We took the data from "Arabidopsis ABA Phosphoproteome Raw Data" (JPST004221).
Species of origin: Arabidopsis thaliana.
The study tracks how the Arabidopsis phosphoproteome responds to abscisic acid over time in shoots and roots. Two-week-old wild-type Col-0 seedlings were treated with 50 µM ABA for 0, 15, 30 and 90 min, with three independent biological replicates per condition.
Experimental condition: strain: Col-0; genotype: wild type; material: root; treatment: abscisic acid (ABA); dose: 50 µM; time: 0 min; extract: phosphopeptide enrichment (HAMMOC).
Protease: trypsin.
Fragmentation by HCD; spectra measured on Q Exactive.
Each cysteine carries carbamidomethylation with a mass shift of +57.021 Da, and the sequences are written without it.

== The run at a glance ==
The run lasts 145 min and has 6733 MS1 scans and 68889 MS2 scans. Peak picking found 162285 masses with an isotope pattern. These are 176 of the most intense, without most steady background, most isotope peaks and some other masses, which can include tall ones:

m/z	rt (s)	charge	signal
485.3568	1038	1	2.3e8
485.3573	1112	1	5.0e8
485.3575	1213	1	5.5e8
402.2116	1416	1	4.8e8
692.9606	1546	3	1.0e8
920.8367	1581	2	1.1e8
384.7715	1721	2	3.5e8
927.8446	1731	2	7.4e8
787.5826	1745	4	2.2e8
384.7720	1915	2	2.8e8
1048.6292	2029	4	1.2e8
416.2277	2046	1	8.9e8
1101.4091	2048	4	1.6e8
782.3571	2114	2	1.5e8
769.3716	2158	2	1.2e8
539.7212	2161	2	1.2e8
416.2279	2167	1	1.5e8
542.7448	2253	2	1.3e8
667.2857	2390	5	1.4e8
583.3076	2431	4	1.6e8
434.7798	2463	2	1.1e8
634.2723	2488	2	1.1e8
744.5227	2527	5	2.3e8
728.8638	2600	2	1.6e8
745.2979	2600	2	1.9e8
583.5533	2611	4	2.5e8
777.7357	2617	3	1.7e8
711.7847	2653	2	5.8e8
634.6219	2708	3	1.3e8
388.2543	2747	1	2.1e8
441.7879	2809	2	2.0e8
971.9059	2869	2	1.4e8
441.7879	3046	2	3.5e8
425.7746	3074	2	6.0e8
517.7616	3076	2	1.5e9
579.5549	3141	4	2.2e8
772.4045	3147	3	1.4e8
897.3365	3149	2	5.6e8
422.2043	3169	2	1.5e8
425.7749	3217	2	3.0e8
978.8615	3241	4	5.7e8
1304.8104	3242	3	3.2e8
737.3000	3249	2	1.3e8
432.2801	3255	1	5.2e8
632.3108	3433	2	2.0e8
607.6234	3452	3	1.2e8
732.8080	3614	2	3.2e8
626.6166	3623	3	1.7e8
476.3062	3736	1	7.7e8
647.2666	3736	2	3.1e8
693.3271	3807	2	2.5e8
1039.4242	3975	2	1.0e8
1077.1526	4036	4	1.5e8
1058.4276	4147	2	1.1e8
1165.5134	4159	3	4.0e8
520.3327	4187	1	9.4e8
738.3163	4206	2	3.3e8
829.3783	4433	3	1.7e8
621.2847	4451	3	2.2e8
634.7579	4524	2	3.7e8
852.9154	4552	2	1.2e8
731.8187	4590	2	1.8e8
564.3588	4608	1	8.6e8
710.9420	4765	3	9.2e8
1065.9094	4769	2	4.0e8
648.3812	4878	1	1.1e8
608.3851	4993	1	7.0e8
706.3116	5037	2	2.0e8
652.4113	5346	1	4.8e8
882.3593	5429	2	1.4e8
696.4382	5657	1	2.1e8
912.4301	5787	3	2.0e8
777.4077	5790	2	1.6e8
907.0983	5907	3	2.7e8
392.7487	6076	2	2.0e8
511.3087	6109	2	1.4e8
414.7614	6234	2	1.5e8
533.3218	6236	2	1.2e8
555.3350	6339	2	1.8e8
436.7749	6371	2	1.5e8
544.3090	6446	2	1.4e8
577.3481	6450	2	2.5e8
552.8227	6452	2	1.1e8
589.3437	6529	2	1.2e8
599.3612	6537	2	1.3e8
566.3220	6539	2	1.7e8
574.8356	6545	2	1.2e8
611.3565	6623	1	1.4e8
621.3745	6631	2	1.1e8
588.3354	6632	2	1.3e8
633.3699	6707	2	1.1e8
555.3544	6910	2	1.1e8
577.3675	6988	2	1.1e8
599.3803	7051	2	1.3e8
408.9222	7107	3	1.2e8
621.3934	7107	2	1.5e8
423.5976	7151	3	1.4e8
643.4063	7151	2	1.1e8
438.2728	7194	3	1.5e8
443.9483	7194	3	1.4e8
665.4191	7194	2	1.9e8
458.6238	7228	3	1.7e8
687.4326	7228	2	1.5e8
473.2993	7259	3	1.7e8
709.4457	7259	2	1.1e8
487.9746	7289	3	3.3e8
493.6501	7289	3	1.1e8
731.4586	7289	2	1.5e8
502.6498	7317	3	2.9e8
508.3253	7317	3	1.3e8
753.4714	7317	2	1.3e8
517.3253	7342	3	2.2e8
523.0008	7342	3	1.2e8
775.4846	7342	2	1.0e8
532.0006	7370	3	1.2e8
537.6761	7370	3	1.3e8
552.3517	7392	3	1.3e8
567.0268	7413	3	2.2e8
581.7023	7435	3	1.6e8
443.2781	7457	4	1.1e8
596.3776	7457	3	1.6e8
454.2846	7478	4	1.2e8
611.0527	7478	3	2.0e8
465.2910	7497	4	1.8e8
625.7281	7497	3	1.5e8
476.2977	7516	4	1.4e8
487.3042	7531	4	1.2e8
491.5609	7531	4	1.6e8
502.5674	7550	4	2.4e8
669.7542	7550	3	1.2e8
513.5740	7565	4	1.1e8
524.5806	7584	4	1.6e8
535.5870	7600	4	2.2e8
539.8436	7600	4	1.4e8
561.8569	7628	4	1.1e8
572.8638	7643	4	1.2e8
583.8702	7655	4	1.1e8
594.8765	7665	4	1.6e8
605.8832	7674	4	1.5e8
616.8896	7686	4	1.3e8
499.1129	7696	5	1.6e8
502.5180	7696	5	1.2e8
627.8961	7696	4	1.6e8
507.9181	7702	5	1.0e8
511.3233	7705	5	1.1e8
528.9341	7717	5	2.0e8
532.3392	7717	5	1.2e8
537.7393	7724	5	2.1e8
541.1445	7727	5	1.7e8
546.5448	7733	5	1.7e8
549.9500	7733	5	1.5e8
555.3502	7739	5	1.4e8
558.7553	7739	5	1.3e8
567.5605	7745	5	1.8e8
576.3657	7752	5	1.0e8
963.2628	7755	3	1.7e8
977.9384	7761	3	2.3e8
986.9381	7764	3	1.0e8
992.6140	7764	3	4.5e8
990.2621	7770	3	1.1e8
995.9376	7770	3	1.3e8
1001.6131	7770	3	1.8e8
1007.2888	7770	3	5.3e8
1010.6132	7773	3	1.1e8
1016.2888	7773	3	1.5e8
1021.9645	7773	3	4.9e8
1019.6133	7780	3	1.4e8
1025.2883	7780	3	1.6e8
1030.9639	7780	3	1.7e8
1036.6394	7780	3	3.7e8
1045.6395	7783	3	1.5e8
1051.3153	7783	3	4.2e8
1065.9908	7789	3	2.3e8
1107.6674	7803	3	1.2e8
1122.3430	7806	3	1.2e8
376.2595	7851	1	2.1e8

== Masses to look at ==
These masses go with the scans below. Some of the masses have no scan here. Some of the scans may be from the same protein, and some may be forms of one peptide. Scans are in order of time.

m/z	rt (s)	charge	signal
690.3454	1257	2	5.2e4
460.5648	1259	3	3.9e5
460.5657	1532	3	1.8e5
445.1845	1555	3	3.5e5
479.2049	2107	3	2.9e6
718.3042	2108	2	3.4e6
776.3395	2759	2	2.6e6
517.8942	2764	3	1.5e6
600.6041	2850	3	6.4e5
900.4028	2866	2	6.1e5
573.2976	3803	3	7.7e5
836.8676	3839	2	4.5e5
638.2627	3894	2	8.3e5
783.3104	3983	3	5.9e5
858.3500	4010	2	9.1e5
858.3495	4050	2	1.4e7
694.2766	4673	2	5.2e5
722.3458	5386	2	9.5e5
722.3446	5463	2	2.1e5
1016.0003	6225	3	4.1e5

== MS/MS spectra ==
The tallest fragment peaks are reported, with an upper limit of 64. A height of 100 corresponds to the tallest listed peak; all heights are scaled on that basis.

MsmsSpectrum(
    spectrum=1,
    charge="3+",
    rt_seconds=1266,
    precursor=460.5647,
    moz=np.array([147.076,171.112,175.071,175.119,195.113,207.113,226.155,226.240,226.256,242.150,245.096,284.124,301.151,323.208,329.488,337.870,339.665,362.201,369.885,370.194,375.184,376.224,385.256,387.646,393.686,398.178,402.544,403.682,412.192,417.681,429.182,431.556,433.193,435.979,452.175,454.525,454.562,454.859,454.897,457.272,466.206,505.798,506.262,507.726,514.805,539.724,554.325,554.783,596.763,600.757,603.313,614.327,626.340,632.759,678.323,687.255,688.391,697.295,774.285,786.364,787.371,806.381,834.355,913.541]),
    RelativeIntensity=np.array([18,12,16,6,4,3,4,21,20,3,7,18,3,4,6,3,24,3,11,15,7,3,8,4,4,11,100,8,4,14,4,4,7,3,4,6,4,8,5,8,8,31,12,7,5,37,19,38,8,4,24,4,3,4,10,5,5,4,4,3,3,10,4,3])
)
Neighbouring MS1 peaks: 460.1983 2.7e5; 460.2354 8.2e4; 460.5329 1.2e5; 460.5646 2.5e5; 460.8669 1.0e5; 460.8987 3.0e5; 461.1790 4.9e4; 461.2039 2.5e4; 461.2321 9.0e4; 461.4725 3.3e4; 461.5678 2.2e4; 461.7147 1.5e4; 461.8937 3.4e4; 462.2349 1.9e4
What each peak is: 175.119 -> y1; 385.256 -> y3; 786.364 -> y6; 393.686 -> y6^2; 506.262 -> y8^2; 554.783 -> y9^2; 370.194 -> y9^3; 603.313 -> y10^2; 402.544 -> y10^3; 431.556 -> y11^3; 175.071 -> b2; 688.391 -> y6-H3PO4; 913.541 -> y8-H3PO4; 457.272 -> y8-H3PO4^2; 505.798 -> y9-H3PO4^2; 554.325 -> y10-H3PO4^2; 147.076 -> a2; 454.562 -> parent-H2O^3; 323.208 -> int(PPK); 454.897 -> parent-H2O^3 iso1; 787.371 -> y6 iso1
Sequence: SSPPPKPHS[Phospho]PLR
Match confidence: 0.99
Source protein: Transcription factor bHLH123 (BHLH123, Q8GXT3)

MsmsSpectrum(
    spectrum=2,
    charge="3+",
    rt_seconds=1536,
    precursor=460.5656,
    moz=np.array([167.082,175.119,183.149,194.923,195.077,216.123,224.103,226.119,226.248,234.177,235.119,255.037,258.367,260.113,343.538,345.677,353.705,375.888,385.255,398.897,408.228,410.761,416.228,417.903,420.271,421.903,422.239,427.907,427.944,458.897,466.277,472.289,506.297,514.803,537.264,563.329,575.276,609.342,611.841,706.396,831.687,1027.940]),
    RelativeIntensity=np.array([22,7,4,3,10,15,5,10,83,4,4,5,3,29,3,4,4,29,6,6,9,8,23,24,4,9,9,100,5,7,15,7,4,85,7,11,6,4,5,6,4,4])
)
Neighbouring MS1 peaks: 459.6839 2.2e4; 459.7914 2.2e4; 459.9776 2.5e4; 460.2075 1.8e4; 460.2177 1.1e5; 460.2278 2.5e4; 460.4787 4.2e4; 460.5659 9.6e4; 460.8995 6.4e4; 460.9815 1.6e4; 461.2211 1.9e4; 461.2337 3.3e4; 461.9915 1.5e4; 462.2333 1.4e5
What each peak is: 175.119 -> y1; 385.255 -> y3; 472.289 -> y4; 609.342 -> y5; 706.396 -> y6; 353.705 -> y6^2; 466.277 -> y8^2; 514.803 -> y9^2; 343.538 -> y9^3; 563.329 -> y10^2; 375.888 -> y10^3; 255.037 -> b2; 506.297 -> y9-NH3^2; 427.907 -> parent-H3PO4^3; 235.119 -> int(PH)
Sequence: SS[Phospho]PPPKPHSPLR
Match confidence: 0.65
Other possibilities: S[Phospho]SPPPKPHSPLR, probability 0.35
Source protein: Transcription factor bHLH123 (BHLH123, Q8GXT3)

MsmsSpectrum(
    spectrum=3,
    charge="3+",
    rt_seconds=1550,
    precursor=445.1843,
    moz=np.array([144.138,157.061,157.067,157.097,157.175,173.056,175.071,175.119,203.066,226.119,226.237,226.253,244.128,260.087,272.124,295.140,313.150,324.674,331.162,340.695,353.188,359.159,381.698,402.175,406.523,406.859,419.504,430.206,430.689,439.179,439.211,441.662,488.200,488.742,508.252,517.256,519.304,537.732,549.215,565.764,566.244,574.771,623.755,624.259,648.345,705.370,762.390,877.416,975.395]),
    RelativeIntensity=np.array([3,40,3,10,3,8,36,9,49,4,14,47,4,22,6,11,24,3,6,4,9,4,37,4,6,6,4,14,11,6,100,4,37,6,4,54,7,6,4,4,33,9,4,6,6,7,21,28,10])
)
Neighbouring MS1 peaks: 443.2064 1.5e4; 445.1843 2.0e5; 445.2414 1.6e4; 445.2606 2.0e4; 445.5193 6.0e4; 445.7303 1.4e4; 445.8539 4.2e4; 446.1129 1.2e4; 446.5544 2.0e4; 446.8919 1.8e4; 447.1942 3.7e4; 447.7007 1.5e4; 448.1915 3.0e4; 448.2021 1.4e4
What each peak is: 175.119 -> y1; 402.175 -> y6^2; 430.689 -> y7^2; 975.395 -> y8; 488.200 -> y8^2; 537.732 -> y9^2; 566.244 -> y10^2; 623.755 -> y11^2; 203.066 -> b2; 260.087 -> b3; 359.159 -> b4; 519.304 -> y4-H3PO4; 648.345 -> y5-H3PO4; 324.674 -> y5-H3PO4^2; 705.370 -> y6-H3PO4; 353.188 -> y6-H3PO4^2; 762.390 -> y7-H3PO4; 381.698 -> y7-H3PO4^2; 877.416 -> y8-H3PO4; 439.211 -> y8-H3PO4^2; 488.742 -> y9-H3PO4^2; 517.256 -> y10-H3PO4^2; 574.771 -> y11-H3PO4^2; 175.071 -> a2; 331.162 -> a4; 439.179 -> parent-H2O^3; 157.097 -> int(GV); 173.056 -> int(DG); 272.124 -> int(DGV); 624.259 -> y11^2 iso1
Sequence: SDGVDGGES[Phospho]FKR
Match confidence: 0.99
Source protein: Polyadenylate-binding protein-interacting protein 11 (CID11, Q9LPI5)

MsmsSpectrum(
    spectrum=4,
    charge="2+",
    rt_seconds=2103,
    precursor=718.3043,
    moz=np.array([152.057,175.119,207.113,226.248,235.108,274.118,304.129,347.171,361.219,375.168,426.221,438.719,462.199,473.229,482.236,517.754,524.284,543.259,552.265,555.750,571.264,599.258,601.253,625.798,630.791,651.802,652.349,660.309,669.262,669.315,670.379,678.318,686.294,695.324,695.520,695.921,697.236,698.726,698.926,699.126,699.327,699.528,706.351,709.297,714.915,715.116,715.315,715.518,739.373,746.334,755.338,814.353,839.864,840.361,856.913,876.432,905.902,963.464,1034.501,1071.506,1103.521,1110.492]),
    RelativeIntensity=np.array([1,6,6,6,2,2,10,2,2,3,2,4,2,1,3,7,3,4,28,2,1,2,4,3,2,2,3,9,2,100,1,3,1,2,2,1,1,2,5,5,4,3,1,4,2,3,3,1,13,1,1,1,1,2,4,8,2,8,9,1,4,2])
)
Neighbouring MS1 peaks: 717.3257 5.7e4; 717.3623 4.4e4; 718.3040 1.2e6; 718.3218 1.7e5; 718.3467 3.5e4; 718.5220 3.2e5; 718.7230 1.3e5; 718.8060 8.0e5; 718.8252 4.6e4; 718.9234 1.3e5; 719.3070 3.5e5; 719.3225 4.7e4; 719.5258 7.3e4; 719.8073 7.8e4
What each peak is: 175.119 -> y1; 361.219 -> y3; 524.284 -> y4; 739.373 -> y6; 876.432 -> y7; 438.719 -> y7^2; 963.464 -> y8; 482.236 -> y8^2; 1034.501 -> y9; 517.754 -> y9^2; 601.253 -> y10^2; 235.108 -> b2; 697.236 -> b6; 473.229 -> y8-H2O^2; 1103.521 -> y10-H3PO4; 552.265 -> y10-H3PO4^2; 625.798 -> y11-H3PO4^2; 304.129 -> b3-H3PO4; 375.168 -> b4-H3PO4; 462.199 -> b5-H3PO4; 599.258 -> b6-H3PO4; 686.294 -> b7-H3PO4; 814.353 -> b8-H3PO4; 207.113 -> a2; 669.315 -> parent-H3PO4^2; 709.297 -> parent-H2O^2
Sequence: SFS[Phospho]ASHSQYSVR
Match confidence: 0.99
Source protein: Uncharacterized protein (At4g37700, A0A178V1C7)

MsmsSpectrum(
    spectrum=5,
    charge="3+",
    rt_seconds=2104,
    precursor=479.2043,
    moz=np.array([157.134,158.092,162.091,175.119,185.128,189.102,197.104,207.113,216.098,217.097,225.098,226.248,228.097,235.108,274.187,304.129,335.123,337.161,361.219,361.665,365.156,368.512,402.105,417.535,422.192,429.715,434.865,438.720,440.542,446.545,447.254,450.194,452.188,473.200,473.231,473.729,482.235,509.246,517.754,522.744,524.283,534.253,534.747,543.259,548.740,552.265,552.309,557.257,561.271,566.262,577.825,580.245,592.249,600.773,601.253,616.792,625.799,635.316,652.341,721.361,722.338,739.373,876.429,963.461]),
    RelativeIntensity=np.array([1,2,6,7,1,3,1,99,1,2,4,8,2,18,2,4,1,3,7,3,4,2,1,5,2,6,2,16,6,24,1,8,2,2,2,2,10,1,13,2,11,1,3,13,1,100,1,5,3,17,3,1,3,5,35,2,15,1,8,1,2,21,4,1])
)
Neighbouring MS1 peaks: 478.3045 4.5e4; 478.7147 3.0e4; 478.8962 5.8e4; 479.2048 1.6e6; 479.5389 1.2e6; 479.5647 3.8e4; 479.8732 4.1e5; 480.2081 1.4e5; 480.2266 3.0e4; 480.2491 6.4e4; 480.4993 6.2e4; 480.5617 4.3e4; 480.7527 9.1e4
Same neutral mass as scan 4, in a different charge state and at about the same time. Recurring here: scan 4's y4, y6, y7, y7^2, y8, y8^2, y9^2 and y10^2.
What each peak is: 175.119 -> y1; 274.187 -> y2; 361.219 -> y3; 524.283 -> y4; 652.341 -> y5; 739.373 -> y6; 876.429 -> y7; 438.720 -> y7^2; 963.461 -> y8; 482.235 -> y8^2; 517.754 -> y9^2; 601.253 -> y10^2; 450.194 -> y11^3; 235.108 -> b2; 402.105 -> b3; 158.092 -> y1-NH3; 635.316 -> y5-NH3; 721.361 -> y6-H2O; 429.715 -> y7-H2O^2; 473.231 -> y8-H2O^2; 509.246 -> y9-NH3^2; 552.265 -> y10-H3PO4^2; 592.249 -> y10-H2O^2; 625.799 -> y11-H3PO4^2; 217.097 -> b2-H2O; 304.129 -> b3-H3PO4; 207.113 -> a2; 446.545 -> parent-H3PO4^3; 473.200 -> parent-H2O^3; 197.104 -> int(SH-CO); 216.098 -> int(SQ); 225.098 -> int(SH); 473.729 -> y8-H2O^2 iso1
Sequence: SFS[Phospho]ASHSQYSVR
Match confidence: 0.99
Source protein: Uncharacterized protein (At4g37700, A0A178V1C7)

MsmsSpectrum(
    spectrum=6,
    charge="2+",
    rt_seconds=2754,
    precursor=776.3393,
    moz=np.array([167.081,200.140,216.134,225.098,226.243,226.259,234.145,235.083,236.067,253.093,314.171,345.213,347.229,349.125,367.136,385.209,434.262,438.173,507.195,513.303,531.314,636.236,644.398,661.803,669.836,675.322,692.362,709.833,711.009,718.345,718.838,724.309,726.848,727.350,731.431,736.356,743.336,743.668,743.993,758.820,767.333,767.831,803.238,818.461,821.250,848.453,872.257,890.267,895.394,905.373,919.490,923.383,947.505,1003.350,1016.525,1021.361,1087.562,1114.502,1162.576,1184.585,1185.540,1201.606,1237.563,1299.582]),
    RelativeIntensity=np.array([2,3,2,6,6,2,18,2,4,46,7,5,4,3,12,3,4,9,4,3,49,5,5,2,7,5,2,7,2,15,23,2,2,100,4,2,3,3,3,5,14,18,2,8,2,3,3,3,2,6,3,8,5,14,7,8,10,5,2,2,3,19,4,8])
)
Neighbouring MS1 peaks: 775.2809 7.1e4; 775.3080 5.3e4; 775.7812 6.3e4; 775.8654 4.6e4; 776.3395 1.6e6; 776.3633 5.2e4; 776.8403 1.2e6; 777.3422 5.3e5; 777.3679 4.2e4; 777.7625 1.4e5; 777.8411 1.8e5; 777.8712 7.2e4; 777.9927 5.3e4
What each peak is: 234.145 -> y2; 347.229 -> y3; 434.262 -> y4; 531.314 -> y5; 644.398 -> y6; 731.431 -> y7; 818.461 -> y8; 947.505 -> y9; 1114.502 -> y10; 1185.540 -> y11; 1299.582 -> y12; 253.093 -> b2; 367.136 -> b3; 438.173 -> b4; 821.250 -> b7; 1021.361 -> b9; 216.134 -> y2-H2O; 513.303 -> y5-H2O; 1016.525 -> y10-H3PO4; 1087.562 -> y11-H3PO4; 1201.606 -> y12-H3PO4; 669.836 -> y13-H3PO4^2; 235.083 -> b2-H2O; 349.125 -> b3-H2O; 507.195 -> b5-H3PO4; 636.236 -> b6-H3PO4; 803.238 -> b7-H2O; 890.267 -> b8-H2O; 923.383 -> b9-H3PO4; 1003.350 -> b9-H2O; 225.098 -> a2; 727.350 -> parent-H3PO4^2; 767.333 -> parent-H2O^2; 767.831 -> parent-NH3^2; 385.209 -> int(SSLP)
Sequence: DHNAS[Phospho]ESSLPSLSK
Match confidence: 0.99
Source protein: Probable flavonol synthase 5 (FLS5, Q9FFQ4)

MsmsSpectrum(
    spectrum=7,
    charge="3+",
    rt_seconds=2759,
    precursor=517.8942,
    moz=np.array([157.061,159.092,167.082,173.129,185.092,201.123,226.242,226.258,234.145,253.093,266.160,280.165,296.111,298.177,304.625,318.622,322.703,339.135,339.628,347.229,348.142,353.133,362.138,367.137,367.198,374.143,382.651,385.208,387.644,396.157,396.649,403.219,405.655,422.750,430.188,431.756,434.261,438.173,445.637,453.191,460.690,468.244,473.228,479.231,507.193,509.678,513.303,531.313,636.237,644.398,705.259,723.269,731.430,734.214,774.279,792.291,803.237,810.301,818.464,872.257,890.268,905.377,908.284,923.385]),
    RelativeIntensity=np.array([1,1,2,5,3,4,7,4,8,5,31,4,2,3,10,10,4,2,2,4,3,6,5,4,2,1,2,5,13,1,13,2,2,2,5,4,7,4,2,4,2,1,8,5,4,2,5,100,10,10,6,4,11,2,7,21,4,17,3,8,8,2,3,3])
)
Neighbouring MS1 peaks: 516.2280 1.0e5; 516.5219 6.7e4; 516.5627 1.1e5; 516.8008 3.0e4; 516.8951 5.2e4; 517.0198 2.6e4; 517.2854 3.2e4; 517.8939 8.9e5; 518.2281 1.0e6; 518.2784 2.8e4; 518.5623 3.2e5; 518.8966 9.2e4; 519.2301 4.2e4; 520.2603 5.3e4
Same neutral mass as scan 6, at another charge and at about the same time. Shared peaks include scan 6's b4, y2, y3, y4, y5, y6, y7 and y8.
What each peak is: 234.145 -> y2; 347.229 -> y3; 434.261 -> y4; 531.313 -> y5; 266.160 -> y5^2; 644.398 -> y6; 322.703 -> y6^2; 731.430 -> y7; 818.464 -> y8; 253.093 -> b2; 367.137 -> b3; 438.173 -> b4; 734.214 -> b6; 908.284 -> b8; 513.303 -> y5-H2O; 507.193 -> b5-H3PO4; 636.237 -> b6-H3PO4; 318.622 -> b6-H3PO4^2; 723.269 -> b7-H3PO4; 803.237 -> b7-H2O; 362.138 -> b7-H3PO4^2; 810.301 -> b8-H3PO4; 890.268 -> b8-H2O; 405.655 -> b8-H3PO4^2; 445.637 -> b8-H2O^2; 923.385 -> b9-H3PO4; 167.082 -> int(PS-H2O); 173.129 -> int(SL-CO); 185.092 -> int(PS); 201.123 -> int(SL); 280.165 -> int(SLP-H2O); 298.177 -> int(SLP); 385.208 -> int(SSLP)
Sequence: DHNAS[Phospho]ESSLPSLSK
Match confidence: 0.99
Source protein: Probable flavonol synthase 5 (FLS5, Q9FFQ4)

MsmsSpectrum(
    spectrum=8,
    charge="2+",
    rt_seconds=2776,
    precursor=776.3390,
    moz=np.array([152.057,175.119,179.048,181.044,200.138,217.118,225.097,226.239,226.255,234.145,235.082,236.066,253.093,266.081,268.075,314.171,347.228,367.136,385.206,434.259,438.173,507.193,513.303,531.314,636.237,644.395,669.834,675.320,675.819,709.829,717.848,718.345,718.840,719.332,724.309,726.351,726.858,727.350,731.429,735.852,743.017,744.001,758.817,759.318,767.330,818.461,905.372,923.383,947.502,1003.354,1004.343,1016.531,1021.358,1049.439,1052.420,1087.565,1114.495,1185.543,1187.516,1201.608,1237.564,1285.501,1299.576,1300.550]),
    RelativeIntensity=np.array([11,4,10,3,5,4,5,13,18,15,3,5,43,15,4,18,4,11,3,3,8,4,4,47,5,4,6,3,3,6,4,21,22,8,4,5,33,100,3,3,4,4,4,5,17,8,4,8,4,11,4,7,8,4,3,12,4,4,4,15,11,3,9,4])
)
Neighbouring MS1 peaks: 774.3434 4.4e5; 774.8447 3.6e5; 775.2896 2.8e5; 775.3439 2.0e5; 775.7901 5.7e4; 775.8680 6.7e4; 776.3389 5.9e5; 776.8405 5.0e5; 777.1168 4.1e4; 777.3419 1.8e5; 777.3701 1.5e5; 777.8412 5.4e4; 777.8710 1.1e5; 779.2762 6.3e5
The same precursor as scan 6 and at about the same time. The peaks in common include scan 6's y5, y6, y7, y8, y9, y10, y11 and y12.
What each peak is: 234.145 -> y2; 347.228 -> y3; 434.259 -> y4; 531.314 -> y5; 644.395 -> y6; 731.429 -> y7; 818.461 -> y8; 947.502 -> y9; 1114.495 -> y10; 1185.543 -> y11; 1299.576 -> y12; 253.093 -> b2; 367.136 -> b3; 438.173 -> b4; 1021.358 -> b9; 217.118 -> y2-NH3; 513.303 -> y5-H2O; 1016.531 -> y10-H3PO4; 1087.565 -> y11-H3PO4; 1201.608 -> y12-H3PO4; 669.834 -> y13-H3PO4^2; 235.082 -> b2-H2O; 507.193 -> b5-H3PO4; 636.237 -> b6-H3PO4; 923.383 -> b9-H3PO4; 1003.354 -> b9-H2O; 1004.343 -> b9-NH3; 225.097 -> a2; 727.350 -> parent-H3PO4^2; 767.330 -> parent-H2O^2; 385.206 -> int(SSLP)
Sequence: DHNAS[Phospho]ESSLPSLSK
Match confidence: 0.99
Source protein: Probable flavonol synthase 5 (FLS5, Q9FFQ4)

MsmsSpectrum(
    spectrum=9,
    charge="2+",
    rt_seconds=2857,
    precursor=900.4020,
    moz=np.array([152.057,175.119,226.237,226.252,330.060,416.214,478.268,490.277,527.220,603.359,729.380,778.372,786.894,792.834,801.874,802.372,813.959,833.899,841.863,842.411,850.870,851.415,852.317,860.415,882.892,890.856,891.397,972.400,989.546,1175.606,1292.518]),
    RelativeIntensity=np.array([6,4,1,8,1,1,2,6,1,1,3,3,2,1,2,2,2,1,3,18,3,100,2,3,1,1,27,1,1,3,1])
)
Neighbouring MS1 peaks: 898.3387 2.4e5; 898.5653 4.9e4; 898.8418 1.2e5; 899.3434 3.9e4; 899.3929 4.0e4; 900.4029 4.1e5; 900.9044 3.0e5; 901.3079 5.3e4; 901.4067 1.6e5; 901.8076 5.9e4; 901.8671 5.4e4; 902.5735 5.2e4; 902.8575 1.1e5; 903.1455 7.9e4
What each peak is: 175.119 -> y1; 490.277 -> y4; 603.359 -> y5; 989.546 -> y8; 1175.606 -> y10; 778.372 -> y13^2; 729.380 -> y13-H3PO4^2; 786.894 -> y14-H3PO4^2; 527.220 -> b5-H3PO4; 1292.518 -> b11-H2O; 851.415 -> parent-H3PO4^2; 891.397 -> parent-H2O^2
Sequence: EDRGS[Phospho]GEEEKIPAFR
Match confidence: 0.99
Source protein: hypothetical protein (At3g57930, A0A384KMG5)

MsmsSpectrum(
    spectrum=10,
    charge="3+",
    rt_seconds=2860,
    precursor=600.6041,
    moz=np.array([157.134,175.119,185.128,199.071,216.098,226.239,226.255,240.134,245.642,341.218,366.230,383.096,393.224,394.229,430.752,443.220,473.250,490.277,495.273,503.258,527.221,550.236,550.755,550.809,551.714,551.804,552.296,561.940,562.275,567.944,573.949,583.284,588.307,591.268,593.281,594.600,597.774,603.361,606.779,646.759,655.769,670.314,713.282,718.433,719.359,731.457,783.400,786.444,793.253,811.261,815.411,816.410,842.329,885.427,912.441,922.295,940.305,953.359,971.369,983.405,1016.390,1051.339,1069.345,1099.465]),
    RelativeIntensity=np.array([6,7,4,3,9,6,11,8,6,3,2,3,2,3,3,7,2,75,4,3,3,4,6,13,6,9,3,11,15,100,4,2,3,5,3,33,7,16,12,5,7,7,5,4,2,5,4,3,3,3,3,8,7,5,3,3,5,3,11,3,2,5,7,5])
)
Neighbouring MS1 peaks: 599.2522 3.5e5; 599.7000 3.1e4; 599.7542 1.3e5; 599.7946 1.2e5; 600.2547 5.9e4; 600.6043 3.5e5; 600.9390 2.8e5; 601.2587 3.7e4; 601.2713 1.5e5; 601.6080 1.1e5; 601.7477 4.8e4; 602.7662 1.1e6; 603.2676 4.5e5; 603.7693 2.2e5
The same neutral mass as scan 9, at another charge and at about the same time. Shared peaks include that scan's y1, y4 and y5.
What each peak is: 175.119 -> y1; 393.224 -> y3; 490.277 -> y4; 245.642 -> y4^2; 603.361 -> y5; 731.457 -> y6; 366.230 -> y6^2; 430.752 -> y7^2; 495.273 -> y8^2; 588.307 -> y10^2; 811.261 -> b7; 940.305 -> b8; 1069.345 -> b9; 655.769 -> b11^2; 473.250 -> y4-NH3; 527.221 -> b5-H3PO4; 713.282 -> b7-H3PO4; 793.253 -> b7-H2O; 842.329 -> b8-H3PO4; 922.295 -> b8-H2O; 971.369 -> b9-H3PO4; 1051.339 -> b9-H2O; 1099.465 -> b10-H3PO4; 550.236 -> b10-H3PO4^2; 606.779 -> b11-H3PO4^2; 646.759 -> b11-H2O^2; 567.944 -> parent-H3PO4^3; 594.600 -> parent-H2O^3
Sequence: EDRGS[Phospho]GEEEKIPAFR
Match confidence: 0.99
Source protein: hypothetical protein (At3g57930, A0A384KMG5)

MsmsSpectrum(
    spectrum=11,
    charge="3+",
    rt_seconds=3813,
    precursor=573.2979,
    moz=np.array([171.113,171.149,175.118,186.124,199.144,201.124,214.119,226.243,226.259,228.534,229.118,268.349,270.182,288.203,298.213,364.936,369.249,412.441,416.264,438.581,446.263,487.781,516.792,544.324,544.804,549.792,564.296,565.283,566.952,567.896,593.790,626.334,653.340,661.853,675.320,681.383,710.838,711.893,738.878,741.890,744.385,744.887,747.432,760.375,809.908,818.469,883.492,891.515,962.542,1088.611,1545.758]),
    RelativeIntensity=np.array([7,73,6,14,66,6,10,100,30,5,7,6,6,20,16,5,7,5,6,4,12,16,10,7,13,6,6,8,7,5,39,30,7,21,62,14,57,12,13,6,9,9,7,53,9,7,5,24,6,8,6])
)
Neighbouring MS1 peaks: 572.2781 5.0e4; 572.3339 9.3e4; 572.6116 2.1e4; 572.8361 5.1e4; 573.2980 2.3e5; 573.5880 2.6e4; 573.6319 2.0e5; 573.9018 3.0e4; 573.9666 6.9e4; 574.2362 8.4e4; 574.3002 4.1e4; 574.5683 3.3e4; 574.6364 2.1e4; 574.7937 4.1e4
What each peak is: 175.118 -> y1; 288.203 -> y2; 416.264 -> y3; 544.324 -> y4; 681.383 -> y5; 891.515 -> y7; 446.263 -> y7^2; 565.283 -> y9^2; 593.790 -> y10^2; 675.320 -> y11^2; 710.838 -> y12^2; 760.375 -> y13^2; 809.908 -> y14^2; 199.144 -> b2; 298.213 -> b3; 369.249 -> b4; 487.781 -> y8-H3PO4^2; 544.804 -> y10-H3PO4^2; 626.334 -> y11-H3PO4^2; 661.853 -> y12-H3PO4^2; 171.149 -> a2; 171.113 -> int(VA); 270.182 -> int(VVA)
Sequence: VVVAYGGT[Phospho]PIHQQLR
Match confidence: 0.99
Source protein: DEAD-box ATP-dependent RNA helicase 11 (RH11, Q8LA13)

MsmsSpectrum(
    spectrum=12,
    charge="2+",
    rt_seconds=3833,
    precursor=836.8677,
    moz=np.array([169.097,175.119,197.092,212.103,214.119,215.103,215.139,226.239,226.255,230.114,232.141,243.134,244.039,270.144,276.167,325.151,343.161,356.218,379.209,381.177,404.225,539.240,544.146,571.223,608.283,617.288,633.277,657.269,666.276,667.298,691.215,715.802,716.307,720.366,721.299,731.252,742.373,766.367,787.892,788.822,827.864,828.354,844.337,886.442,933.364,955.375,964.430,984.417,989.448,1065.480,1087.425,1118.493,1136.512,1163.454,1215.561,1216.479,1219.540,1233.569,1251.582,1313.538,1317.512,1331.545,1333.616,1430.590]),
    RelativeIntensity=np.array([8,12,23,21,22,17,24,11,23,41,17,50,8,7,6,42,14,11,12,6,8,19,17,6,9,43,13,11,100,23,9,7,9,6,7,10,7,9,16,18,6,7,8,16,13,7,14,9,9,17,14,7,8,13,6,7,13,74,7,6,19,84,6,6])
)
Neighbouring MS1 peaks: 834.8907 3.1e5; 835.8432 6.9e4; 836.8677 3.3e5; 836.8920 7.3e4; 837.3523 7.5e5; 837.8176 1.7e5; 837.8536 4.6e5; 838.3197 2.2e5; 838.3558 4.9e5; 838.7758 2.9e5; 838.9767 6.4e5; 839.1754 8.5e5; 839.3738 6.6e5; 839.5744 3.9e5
What each peak is: 175.119 -> y1; 276.167 -> y2; 404.225 -> y4; 571.223 -> y5; 731.252 -> y6; 844.337 -> y7; 1087.425 -> y9; 1216.479 -> y10; 1317.512 -> y11; 1430.590 -> y12; 715.802 -> y12^2; 243.134 -> b2; 356.218 -> b3; 633.277 -> y6-H3PO4; 955.375 -> y8-NH3; 989.448 -> y9-H3PO4; 1118.493 -> y10-H3PO4; 1219.540 -> y11-H3PO4; 215.139 -> a2; 827.864 -> parent-H2O^2; 828.354 -> parent-NH3^2; 212.103 -> int(GAT-H2O); 230.114 -> int(GAT); 716.307 -> y12^2 iso1
Sequence: IEITEDQLCS[Phospho]GATR
Match confidence: 0.99
Source protein: Cation/H(+) antiporter 17 (CHX17, Q9SUQ7)

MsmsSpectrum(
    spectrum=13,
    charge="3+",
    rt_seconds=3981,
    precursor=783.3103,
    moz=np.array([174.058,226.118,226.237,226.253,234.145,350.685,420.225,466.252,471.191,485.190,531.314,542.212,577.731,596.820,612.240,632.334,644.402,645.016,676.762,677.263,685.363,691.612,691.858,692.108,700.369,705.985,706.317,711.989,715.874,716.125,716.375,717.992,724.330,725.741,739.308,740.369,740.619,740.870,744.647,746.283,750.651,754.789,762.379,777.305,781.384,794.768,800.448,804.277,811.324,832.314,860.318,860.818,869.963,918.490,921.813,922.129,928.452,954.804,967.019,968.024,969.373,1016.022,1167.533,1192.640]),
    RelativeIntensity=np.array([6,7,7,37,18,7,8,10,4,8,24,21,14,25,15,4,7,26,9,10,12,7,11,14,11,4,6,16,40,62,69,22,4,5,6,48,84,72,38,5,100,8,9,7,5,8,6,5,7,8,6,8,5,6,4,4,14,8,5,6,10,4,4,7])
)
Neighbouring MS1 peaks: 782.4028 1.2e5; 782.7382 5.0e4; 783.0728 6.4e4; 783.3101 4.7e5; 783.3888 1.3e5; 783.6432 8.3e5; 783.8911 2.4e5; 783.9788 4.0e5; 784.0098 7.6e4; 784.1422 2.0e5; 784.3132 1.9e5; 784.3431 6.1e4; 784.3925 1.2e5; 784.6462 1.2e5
Compared with scan 6, this peptide measures about 796.25 Da heavier. Recurring here: that scan's y2, y5 and y6.
What each peak is: 234.145 -> y2; 531.314 -> y5; 644.402 -> y6; 174.058 -> b1; 832.314 -> b6; 969.373 -> b7; 485.190 -> b7^2; 542.212 -> b8^2; 577.731 -> b9^2; 800.448 -> y8-H3PO4; 1167.533 -> y11-H3PO4; 612.240 -> b10-H3PO4^2; 676.762 -> b11-H3PO4^2; 860.318 -> b14-H3PO4^2; 750.651 -> parent-H3PO4^3; 777.305 -> parent-H2O^3; 677.263 -> b11-H3PO4^2 iso1; 860.818 -> b14-H3PO4^2 iso1
Sequence: [Acetyl]-MEEERDHNAS[Phospho]ES[Phospho]SLPSLSK
Match confidence: 0.55
Other possibilities: [Acetyl]-MEEERDHNAS[Phospho]ESS[Phospho]LPSLSK, probability 0.40
Source protein: Probable flavonol synthase 5 (FLS5, Q9FFQ4)

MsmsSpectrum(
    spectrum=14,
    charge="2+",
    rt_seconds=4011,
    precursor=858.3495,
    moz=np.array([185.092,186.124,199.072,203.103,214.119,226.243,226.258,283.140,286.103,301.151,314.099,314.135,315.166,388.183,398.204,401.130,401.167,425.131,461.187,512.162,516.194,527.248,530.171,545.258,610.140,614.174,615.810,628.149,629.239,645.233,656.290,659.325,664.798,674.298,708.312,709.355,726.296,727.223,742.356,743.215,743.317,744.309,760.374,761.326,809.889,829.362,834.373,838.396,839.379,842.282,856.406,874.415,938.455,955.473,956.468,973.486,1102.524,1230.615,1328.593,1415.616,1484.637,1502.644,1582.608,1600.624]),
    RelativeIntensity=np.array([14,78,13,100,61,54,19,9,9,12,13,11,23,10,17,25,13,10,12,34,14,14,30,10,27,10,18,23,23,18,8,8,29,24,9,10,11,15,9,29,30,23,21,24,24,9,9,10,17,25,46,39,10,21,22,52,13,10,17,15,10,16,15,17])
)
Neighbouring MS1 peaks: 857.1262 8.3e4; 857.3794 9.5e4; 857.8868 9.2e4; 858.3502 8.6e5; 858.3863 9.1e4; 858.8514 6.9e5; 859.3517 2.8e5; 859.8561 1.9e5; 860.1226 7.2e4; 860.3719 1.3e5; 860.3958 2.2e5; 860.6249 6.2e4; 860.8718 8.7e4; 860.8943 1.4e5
What each peak is: 203.103 -> y2; 614.174 -> y5; 743.215 -> y6; 842.282 -> y7; 214.119 -> b2; 315.166 -> b3; 545.258 -> b5; 674.298 -> b6; 761.326 -> b7; 874.415 -> b8; 973.486 -> b9; 1102.524 -> b10; 1600.624 -> b14; 185.092 -> y2-H2O; 314.135 -> y3-H2O; 401.167 -> y4-H3PO4; 516.194 -> y5-H3PO4; 645.233 -> y6-H3PO4; 398.204 -> b4-H2O; 527.248 -> b5-H2O; 656.290 -> b6-H2O; 743.317 -> b7-H2O; 744.309 -> b7-NH3; 856.406 -> b8-H2O; 955.473 -> b9-H2O; 956.468 -> b9-NH3; 1415.616 -> b13-H3PO4; 1502.644 -> b14-H3PO4; 1582.608 -> b14-H2O; 186.124 -> a2; 461.187 -> int(TTEE)
Sequence: NVTTEESLVEDS[Phospho]ESP
Match confidence: 0.98
Source protein: Cation/H(+) antiporter 17 (CHX17, Q9SUQ7)

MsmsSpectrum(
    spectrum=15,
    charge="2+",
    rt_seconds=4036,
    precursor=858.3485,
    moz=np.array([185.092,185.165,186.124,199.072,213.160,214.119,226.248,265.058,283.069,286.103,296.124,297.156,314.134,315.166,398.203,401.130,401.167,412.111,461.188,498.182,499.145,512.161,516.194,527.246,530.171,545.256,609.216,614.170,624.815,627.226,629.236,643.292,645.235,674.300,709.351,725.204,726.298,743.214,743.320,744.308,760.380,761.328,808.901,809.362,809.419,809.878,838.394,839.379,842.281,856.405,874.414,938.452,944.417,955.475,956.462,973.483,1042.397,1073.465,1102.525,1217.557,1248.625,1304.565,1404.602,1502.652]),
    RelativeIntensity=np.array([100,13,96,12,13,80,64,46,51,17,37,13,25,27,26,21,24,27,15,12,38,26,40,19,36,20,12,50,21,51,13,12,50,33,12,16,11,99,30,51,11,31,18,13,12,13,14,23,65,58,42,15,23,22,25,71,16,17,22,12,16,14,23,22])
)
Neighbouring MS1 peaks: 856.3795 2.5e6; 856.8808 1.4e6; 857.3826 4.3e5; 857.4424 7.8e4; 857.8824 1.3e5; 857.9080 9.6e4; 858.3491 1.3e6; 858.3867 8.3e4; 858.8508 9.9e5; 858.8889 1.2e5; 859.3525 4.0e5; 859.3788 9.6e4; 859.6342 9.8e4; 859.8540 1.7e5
Same precursor as scan 14 and at about the same time. A modification may sit on another residue here, which would move the fragments between the two sites. Recurring here: scan 14's b6, b7, b8, b9, b10, y5, y6 and y7.
What each peak is: 283.069 -> y2; 412.111 -> y3; 499.145 -> y4; 614.170 -> y5; 743.214 -> y6; 842.281 -> y7; 1042.397 -> y9; 214.119 -> b2; 315.166 -> b3; 545.256 -> b5; 674.300 -> b6; 761.328 -> b7; 874.414 -> b8; 973.483 -> b9; 1102.525 -> b10; 1217.557 -> b11; 185.092 -> y2-H3PO4; 265.058 -> y2-H2O; 314.134 -> y3-H3PO4; 401.167 -> y4-H3PO4; 516.194 -> y5-H3PO4; 645.235 -> y6-H3PO4; 725.204 -> y6-H2O; 944.417 -> y9-H3PO4; 1073.465 -> y10-H3PO4; 1404.602 -> y13-H3PO4; 297.156 -> b3-H2O; 398.203 -> b4-H2O; 527.246 -> b5-H2O; 743.320 -> b7-H2O; 744.308 -> b7-NH3; 856.405 -> b8-H2O; 955.475 -> b9-H2O; 956.462 -> b9-NH3; 1502.652 -> b14-H3PO4; 186.124 -> a2; 809.362 -> parent-H3PO4^2; 185.165 -> int(LV-CO); 213.160 -> int(LV); 461.188 -> int(TTEE)
Sequence: NVTTEESLVEDSES[Phospho]P
Match confidence: 0.99
Source protein: Cation/H(+) antiporter 17 (CHX17, Q9SUQ7)

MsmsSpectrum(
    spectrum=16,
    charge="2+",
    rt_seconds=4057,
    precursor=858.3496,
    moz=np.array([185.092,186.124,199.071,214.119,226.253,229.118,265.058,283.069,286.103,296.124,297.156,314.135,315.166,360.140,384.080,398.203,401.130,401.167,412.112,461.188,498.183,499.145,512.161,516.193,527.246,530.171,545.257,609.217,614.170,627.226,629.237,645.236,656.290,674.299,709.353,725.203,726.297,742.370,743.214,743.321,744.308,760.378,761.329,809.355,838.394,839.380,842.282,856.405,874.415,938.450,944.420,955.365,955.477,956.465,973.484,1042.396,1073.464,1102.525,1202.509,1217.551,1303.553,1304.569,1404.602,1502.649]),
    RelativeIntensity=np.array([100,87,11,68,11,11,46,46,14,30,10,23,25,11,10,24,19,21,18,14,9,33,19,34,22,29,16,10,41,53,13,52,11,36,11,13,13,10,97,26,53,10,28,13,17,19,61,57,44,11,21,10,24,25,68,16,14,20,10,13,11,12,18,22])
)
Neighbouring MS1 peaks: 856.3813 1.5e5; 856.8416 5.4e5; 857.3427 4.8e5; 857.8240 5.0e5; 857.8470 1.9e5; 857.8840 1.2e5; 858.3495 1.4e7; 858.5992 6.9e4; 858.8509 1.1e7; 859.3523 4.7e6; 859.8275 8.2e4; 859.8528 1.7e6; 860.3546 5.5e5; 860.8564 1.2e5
Same precursor as scan 14. A modification may sit on another residue here, which would move the fragments between the two sites. Recurring here: that scan's b6, b7, b8, b9, b10, y5, y6 and y7.
What each peak is: 283.069 -> y2; 412.112 -> y3; 499.145 -> y4; 614.170 -> y5; 743.214 -> y6; 842.282 -> y7; 955.365 -> y8; 1042.396 -> y9; 214.119 -> b2; 315.166 -> b3; 545.257 -> b5; 674.299 -> b6; 761.329 -> b7; 874.415 -> b8; 973.484 -> b9; 1102.525 -> b10; 1217.551 -> b11; 185.092 -> y2-H3PO4; 265.058 -> y2-H2O; 314.135 -> y3-H3PO4; 401.167 -> y4-H3PO4; 516.193 -> y5-H3PO4; 645.236 -> y6-H3PO4; 725.203 -> y6-H2O; 944.420 -> y9-H3PO4; 1073.464 -> y10-H3PO4; 1202.509 -> y11-H3PO4; 1303.553 -> y12-H3PO4; 1404.602 -> y13-H3PO4; 297.156 -> b3-H2O; 398.203 -> b4-H2O; 527.246 -> b5-H2O; 656.290 -> b6-H2O; 743.321 -> b7-H2O; 744.308 -> b7-NH3; 856.405 -> b8-H2O; 955.477 -> b9-H2O; 956.465 -> b9-NH3; 1502.649 -> b14-H3PO4; 186.124 -> a2; 809.355 -> parent-H3PO4^2; 229.118 -> int(VE); 360.140 -> int(TEE); 384.080 -> int(SES[Phospho]); 461.188 -> int(TTEE)
Sequence: NVTTEESLVEDSES[Phospho]P
Match confidence: 0.99
Source protein: Cation/H(+) antiporter 17 (CHX17, Q9SUQ7)

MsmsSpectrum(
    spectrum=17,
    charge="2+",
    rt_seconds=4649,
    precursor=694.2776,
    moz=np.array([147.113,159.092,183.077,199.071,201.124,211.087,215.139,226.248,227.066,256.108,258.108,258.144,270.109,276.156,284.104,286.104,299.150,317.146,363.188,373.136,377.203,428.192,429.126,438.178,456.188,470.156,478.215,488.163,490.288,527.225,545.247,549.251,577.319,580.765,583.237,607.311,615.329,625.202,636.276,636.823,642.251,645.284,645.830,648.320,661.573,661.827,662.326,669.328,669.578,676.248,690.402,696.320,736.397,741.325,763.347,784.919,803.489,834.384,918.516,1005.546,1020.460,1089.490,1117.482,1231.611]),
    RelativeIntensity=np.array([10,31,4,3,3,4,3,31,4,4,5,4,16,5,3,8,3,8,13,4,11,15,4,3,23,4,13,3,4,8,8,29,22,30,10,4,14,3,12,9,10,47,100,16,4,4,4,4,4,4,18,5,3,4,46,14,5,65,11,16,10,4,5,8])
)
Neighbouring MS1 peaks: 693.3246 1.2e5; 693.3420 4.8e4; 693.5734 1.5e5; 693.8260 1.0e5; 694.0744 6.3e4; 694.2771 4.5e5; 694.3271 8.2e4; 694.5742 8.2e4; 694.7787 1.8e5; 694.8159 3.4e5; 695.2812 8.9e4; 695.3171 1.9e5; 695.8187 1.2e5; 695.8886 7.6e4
What each peak is: 147.113 -> y1; 276.156 -> y2; 363.188 -> y3; 478.215 -> y4; 549.251 -> y5; 648.320 -> y6; 763.347 -> y7; 834.384 -> y8; 1020.460 -> y9; 625.202 -> b5; 258.144 -> y2-H2O; 1089.490 -> y10-H3PO4; 545.247 -> y10-H3PO4^2; 580.765 -> y11-H3PO4^2; 183.077 -> b2-H2O; 270.109 -> b3-H3PO4; 456.188 -> b4-H3PO4; 527.225 -> b5-H3PO4; 642.251 -> b6-H3PO4; 741.325 -> b7-H3PO4; 645.284 -> parent-H3PO4^2; 159.092 -> imm W
Sequence: [Acetyl]-SAS[Phospho]WADVADSEK
Match confidence: 0.95
Source protein: DEAD-box ATP-dependent RNA helicase 11 (RH11, Q8LA13)

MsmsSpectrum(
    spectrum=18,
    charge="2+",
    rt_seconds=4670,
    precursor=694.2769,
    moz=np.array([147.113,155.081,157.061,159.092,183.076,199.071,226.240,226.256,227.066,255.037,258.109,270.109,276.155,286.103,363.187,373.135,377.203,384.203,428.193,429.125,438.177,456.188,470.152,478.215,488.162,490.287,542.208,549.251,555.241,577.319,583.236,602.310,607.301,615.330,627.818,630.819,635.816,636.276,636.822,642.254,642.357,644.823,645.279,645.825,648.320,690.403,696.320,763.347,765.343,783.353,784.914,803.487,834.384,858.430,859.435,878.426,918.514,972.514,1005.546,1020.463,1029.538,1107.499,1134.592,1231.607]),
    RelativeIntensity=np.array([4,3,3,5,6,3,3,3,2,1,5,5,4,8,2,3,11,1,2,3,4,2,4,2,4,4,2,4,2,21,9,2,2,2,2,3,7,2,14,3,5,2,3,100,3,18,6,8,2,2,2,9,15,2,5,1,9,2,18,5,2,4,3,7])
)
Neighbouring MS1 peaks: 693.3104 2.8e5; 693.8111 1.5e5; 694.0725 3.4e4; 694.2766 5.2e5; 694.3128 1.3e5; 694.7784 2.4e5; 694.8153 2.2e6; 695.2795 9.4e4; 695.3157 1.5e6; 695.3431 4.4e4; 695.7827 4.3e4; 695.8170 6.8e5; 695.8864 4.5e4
Same precursor as scan 17 and at about the same time. A modification may sit on another residue here, which would move the fragments between the two sites. Recurring here: that scan's y2, y3, y4, y5, y6, y7, y8 and y9.
What each peak is: 147.113 -> y1; 276.155 -> y2; 363.187 -> y3; 478.215 -> y4; 549.251 -> y5; 648.320 -> y6; 763.347 -> y7; 834.384 -> y8; 1020.463 -> y9; 1107.499 -> y10; 183.076 -> b2-H3PO4; 270.109 -> b3-H3PO4; 456.188 -> b4-H3PO4; 642.254 -> b6-H3PO4; 645.279 -> parent-H3PO4^2; 159.092 -> imm W
Sequence: [Acetyl]-S[Phospho]ASWADVADSEK
Match confidence: 0.98
Source protein: DEAD-box ATP-dependent RNA helicase 11 (RH11, Q8LA13)

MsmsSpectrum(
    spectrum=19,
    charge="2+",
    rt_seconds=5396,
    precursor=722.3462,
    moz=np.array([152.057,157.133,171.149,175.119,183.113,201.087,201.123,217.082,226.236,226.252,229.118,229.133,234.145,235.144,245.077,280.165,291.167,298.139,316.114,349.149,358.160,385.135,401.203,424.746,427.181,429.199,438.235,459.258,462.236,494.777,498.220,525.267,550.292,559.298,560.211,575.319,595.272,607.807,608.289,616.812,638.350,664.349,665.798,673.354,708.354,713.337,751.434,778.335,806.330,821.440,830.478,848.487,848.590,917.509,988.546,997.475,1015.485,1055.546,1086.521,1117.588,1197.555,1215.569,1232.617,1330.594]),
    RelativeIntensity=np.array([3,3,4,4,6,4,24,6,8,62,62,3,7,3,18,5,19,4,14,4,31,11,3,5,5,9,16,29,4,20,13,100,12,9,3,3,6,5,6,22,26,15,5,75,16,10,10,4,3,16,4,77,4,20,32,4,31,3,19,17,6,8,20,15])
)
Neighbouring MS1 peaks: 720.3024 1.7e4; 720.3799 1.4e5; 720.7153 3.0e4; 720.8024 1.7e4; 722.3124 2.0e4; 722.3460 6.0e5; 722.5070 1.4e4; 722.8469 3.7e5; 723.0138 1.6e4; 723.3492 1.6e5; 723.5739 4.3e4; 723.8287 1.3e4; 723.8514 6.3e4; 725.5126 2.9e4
What each peak is: 234.145 -> y2; 291.167 -> y3; 438.235 -> y4; 525.267 -> y5; 638.350 -> y6; 751.434 -> y7; 848.487 -> y8; 424.746 -> y8^2; 1015.485 -> y9; 1086.521 -> y10; 1215.569 -> y11; 608.289 -> y11^2; 1330.594 -> y12; 665.798 -> y12^2; 229.118 -> b2; 358.160 -> b3; 429.199 -> b4; 806.330 -> b7; 830.478 -> y8-H2O; 917.509 -> y9-H3PO4; 997.475 -> y9-H2O; 459.258 -> y9-H3PO4^2; 988.546 -> y10-H3PO4; 494.777 -> y10-H3PO4^2; 1117.588 -> y11-H3PO4; 1197.555 -> y11-H2O; 559.298 -> y11-H3PO4^2; 1232.617 -> y12-H3PO4; 616.812 -> y12-H3PO4^2; 498.220 -> b5-H3PO4; 595.272 -> b6-H3PO4; 708.354 -> b7-H3PO4; 821.440 -> b8-H3PO4; 1055.546 -> b10-H3PO4; 201.123 -> a2; 401.203 -> a4; 778.335 -> a7; 673.354 -> parent-H3PO4^2; 713.337 -> parent-H2O^2; 201.087 -> int(EA); 217.082 -> int(DE-CO); 245.077 -> int(DE); 316.114 -> int(DEA)
Sequence: IDEAS[Phospho]PLISFGSK
Match confidence: 0.99
Source protein: Uncharacterized protein (At4g37700, A0A178V1C7)

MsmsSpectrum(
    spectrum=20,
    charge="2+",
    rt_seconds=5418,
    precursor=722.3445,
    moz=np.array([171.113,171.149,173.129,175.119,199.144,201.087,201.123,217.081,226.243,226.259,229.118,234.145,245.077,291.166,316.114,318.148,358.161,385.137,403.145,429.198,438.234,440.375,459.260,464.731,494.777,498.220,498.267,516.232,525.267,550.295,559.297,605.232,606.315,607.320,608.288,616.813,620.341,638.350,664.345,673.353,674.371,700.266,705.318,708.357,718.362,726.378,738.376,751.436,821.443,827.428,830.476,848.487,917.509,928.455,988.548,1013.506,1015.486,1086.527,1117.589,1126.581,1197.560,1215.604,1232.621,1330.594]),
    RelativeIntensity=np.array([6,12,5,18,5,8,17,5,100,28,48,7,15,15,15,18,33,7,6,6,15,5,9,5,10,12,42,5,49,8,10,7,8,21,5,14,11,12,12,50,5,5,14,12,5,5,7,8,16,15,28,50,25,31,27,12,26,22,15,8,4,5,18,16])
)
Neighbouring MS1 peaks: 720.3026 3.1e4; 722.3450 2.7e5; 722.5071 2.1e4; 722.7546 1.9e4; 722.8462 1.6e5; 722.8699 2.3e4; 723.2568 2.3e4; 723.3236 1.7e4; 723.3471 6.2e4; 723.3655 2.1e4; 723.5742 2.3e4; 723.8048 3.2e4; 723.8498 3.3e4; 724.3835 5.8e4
The same precursor as scan 19 and at about the same time. Recurring here: that scan's y5, y6, y7, y8, y9, y10, y11^2 and y12.
What each peak is: 234.145 -> y2; 291.166 -> y3; 438.234 -> y4; 525.267 -> y5; 638.350 -> y6; 751.436 -> y7; 848.487 -> y8; 1015.486 -> y9; 1086.527 -> y10; 608.288 -> y11^2; 1330.594 -> y12; 229.118 -> b2; 358.161 -> b3; 429.198 -> b4; 620.341 -> y6-H2O; 830.476 -> y8-H2O; 917.509 -> y9-H3PO4; 459.260 -> y9-H3PO4^2; 988.548 -> y10-H3PO4; 494.777 -> y10-H3PO4^2; 1117.589 -> y11-H3PO4; 1197.560 -> y11-H2O; 559.297 -> y11-H3PO4^2; 1232.621 -> y12-H3PO4; 616.813 -> y12-H3PO4^2; 498.220 -> b5-H3PO4; 708.357 -> b7-H3PO4; 821.443 -> b8-H3PO4; 201.123 -> a2; 673.353 -> parent-H3PO4^2; 201.087 -> int(EA); 217.081 -> int(DE-CO); 245.077 -> int(DE); 316.114 -> int(DEA)
Sequence: IDEAS[Phospho]PLISFGSK
Match confidence: 0.99
Source protein: Uncharacterized protein (At4g37700, A0A178V1C7)

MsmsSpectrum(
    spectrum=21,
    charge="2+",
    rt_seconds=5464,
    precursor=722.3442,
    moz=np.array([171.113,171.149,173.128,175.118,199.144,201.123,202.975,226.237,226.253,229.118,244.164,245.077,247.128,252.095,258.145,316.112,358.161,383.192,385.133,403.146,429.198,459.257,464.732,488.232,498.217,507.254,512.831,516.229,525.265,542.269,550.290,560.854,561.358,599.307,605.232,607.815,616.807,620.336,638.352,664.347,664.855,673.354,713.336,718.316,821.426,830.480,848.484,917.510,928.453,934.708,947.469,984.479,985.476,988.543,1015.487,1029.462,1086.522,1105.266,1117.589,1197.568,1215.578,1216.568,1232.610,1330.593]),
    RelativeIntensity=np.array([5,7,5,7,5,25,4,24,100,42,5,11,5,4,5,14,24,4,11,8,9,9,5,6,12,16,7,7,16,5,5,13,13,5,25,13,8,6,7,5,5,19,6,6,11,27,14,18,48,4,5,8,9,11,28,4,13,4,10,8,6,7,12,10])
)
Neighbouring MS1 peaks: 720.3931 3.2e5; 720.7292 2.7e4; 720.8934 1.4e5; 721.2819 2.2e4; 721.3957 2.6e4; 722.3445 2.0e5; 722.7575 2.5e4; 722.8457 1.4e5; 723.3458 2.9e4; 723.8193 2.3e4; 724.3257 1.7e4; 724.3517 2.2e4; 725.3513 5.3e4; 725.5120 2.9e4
Same precursor as scan 20. A modification may sit on another residue here, which would move the fragments between the two sites. Recurring here: scan 20's b2, b3, b4, y9, y10 and y12.
What each peak is: 605.232 -> y5; 718.316 -> y6; 928.453 -> y8; 464.732 -> y8^2; 1015.487 -> y9; 1086.522 -> y10; 1330.593 -> y12; 229.118 -> b2; 358.161 -> b3; 429.198 -> b4; 516.229 -> b5; 507.254 -> y5-H3PO4; 620.336 -> y6-H3PO4; 830.480 -> y8-H3PO4; 917.510 -> y9-H3PO4; 459.257 -> y9-H3PO4^2; 988.543 -> y10-H3PO4; 1117.589 -> y11-H3PO4; 1232.610 -> y12-H3PO4; 616.807 -> y12-H3PO4^2; 498.217 -> b5-H2O; 201.123 -> a2; 488.232 -> a5; 673.354 -> parent-H3PO4^2; 713.336 -> parent-H2O^2; 245.077 -> int(DE); 316.112 -> int(DEA); 403.146 -> int(DEAS)
Sequence: IDEASPLISFGS[Phospho]K
Match confidence: 0.90
Other possibilities: IDEASPLIS[Phospho]FGSK, probability 0.05
Source protein: Uncharacterized protein (At4g37700, A0A178V1C7)

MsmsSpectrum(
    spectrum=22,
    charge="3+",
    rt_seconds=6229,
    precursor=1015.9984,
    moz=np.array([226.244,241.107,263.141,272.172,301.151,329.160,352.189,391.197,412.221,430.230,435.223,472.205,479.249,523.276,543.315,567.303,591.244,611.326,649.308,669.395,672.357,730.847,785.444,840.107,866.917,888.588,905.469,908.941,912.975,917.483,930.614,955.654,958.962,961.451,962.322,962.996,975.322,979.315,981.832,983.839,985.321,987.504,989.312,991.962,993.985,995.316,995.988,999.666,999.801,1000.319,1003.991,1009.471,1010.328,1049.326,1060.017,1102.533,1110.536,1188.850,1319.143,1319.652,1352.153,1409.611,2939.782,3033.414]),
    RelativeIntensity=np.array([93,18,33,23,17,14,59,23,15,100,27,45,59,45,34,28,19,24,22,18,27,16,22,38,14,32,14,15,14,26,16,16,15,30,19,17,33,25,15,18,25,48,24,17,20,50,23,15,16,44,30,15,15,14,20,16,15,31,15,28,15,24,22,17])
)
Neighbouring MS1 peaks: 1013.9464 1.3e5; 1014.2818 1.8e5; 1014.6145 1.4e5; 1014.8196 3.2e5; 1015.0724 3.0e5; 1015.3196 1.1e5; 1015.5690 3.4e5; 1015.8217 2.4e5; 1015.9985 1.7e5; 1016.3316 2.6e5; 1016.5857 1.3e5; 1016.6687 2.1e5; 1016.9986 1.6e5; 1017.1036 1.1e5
What each peak is: no assignments
Sequence: no reliable match

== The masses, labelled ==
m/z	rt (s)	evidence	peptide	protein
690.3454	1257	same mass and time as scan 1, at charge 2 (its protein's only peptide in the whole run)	SSPPPKPHS[Phospho]PLR	BHLH123 (rests on one peptide)
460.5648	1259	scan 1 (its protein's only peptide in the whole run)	SSPPPKPHS[Phospho]PLR	BHLH123 (rests on one peptide)
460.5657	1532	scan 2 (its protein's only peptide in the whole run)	SS[Phospho]PPPKPHSPLR (site uncertain)	BHLH123 (rests on one peptide)
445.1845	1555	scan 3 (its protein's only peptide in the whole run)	SDGVDGGES[Phospho]FKR	CID11 (rests on one peptide)
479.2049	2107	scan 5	SFS[Phospho]ASHSQYSVR	Uncharacterized protein (A0A178V1C7)
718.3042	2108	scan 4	SFS[Phospho]ASHSQYSVR	Uncharacterized protein (A0A178V1C7)
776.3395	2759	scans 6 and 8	DHNAS[Phospho]ESSLPSLSK	FLS5
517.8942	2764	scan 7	DHNAS[Phospho]ESSLPSLSK	FLS5
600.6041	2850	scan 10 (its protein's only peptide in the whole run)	EDRGS[Phospho]GEEEKIPAFR	hypothetical protein (A0A384KMG5) (rests on one peptide)
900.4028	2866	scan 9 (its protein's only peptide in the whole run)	EDRGS[Phospho]GEEEKIPAFR	hypothetical protein (A0A384KMG5) (rests on one peptide)
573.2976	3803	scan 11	VVVAYGGT[Phospho]PIHQQLR	RH11
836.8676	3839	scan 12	IEITEDQLCS[Phospho]GATR	CHX17
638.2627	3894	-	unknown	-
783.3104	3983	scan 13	[Acetyl]-MEEERDHNAS[Phospho]ES[Phospho]SLPSLSK (site uncertain)	FLS5
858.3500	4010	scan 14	NVTTEESLVEDS[Phospho]ESP	CHX17
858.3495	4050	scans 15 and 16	NVTTEESLVEDSES[Phospho]P	CHX17
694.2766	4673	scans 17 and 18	[Acetyl]-S[Phospho]ASWADVADSEK	RH11
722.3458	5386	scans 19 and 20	IDEAS[Phospho]PLISFGSK	Uncharacterized protein (A0A178V1C7)
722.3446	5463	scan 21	IDEASPLISFGS[Phospho]K (site uncertain)	Uncharacterized protein (A0A178V1C7)
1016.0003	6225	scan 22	unknown	-

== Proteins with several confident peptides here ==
- Scans 4, 5, 19, 20 and 21: 2 peptides of Uncharacterized protein (At4g37700, A0A178V1C7). These scans cover residues 59-70 and 118-130 of its 148 residues.
- Scans 6, 7, 8 and 13: 2 peptides of Probable flavonol synthase 5 (FLS5, Q9FFQ4). These scans cover residues 1-19 of its 325 residues.
- Scans 11, 17 and 18: 2 peptides of DEAD-box ATP-dependent RNA helicase 11 (RH11, Q8LA13). These scans cover residues 2-13 and 260-274 of its 612 residues.
- Scans 12, 14, 15 and 16: 2 peptides of Cation/H(+) antiporter 17 (CHX17, Q9SUQ7). These scans cover residues 678-691 and 806-820 of its 820 residues.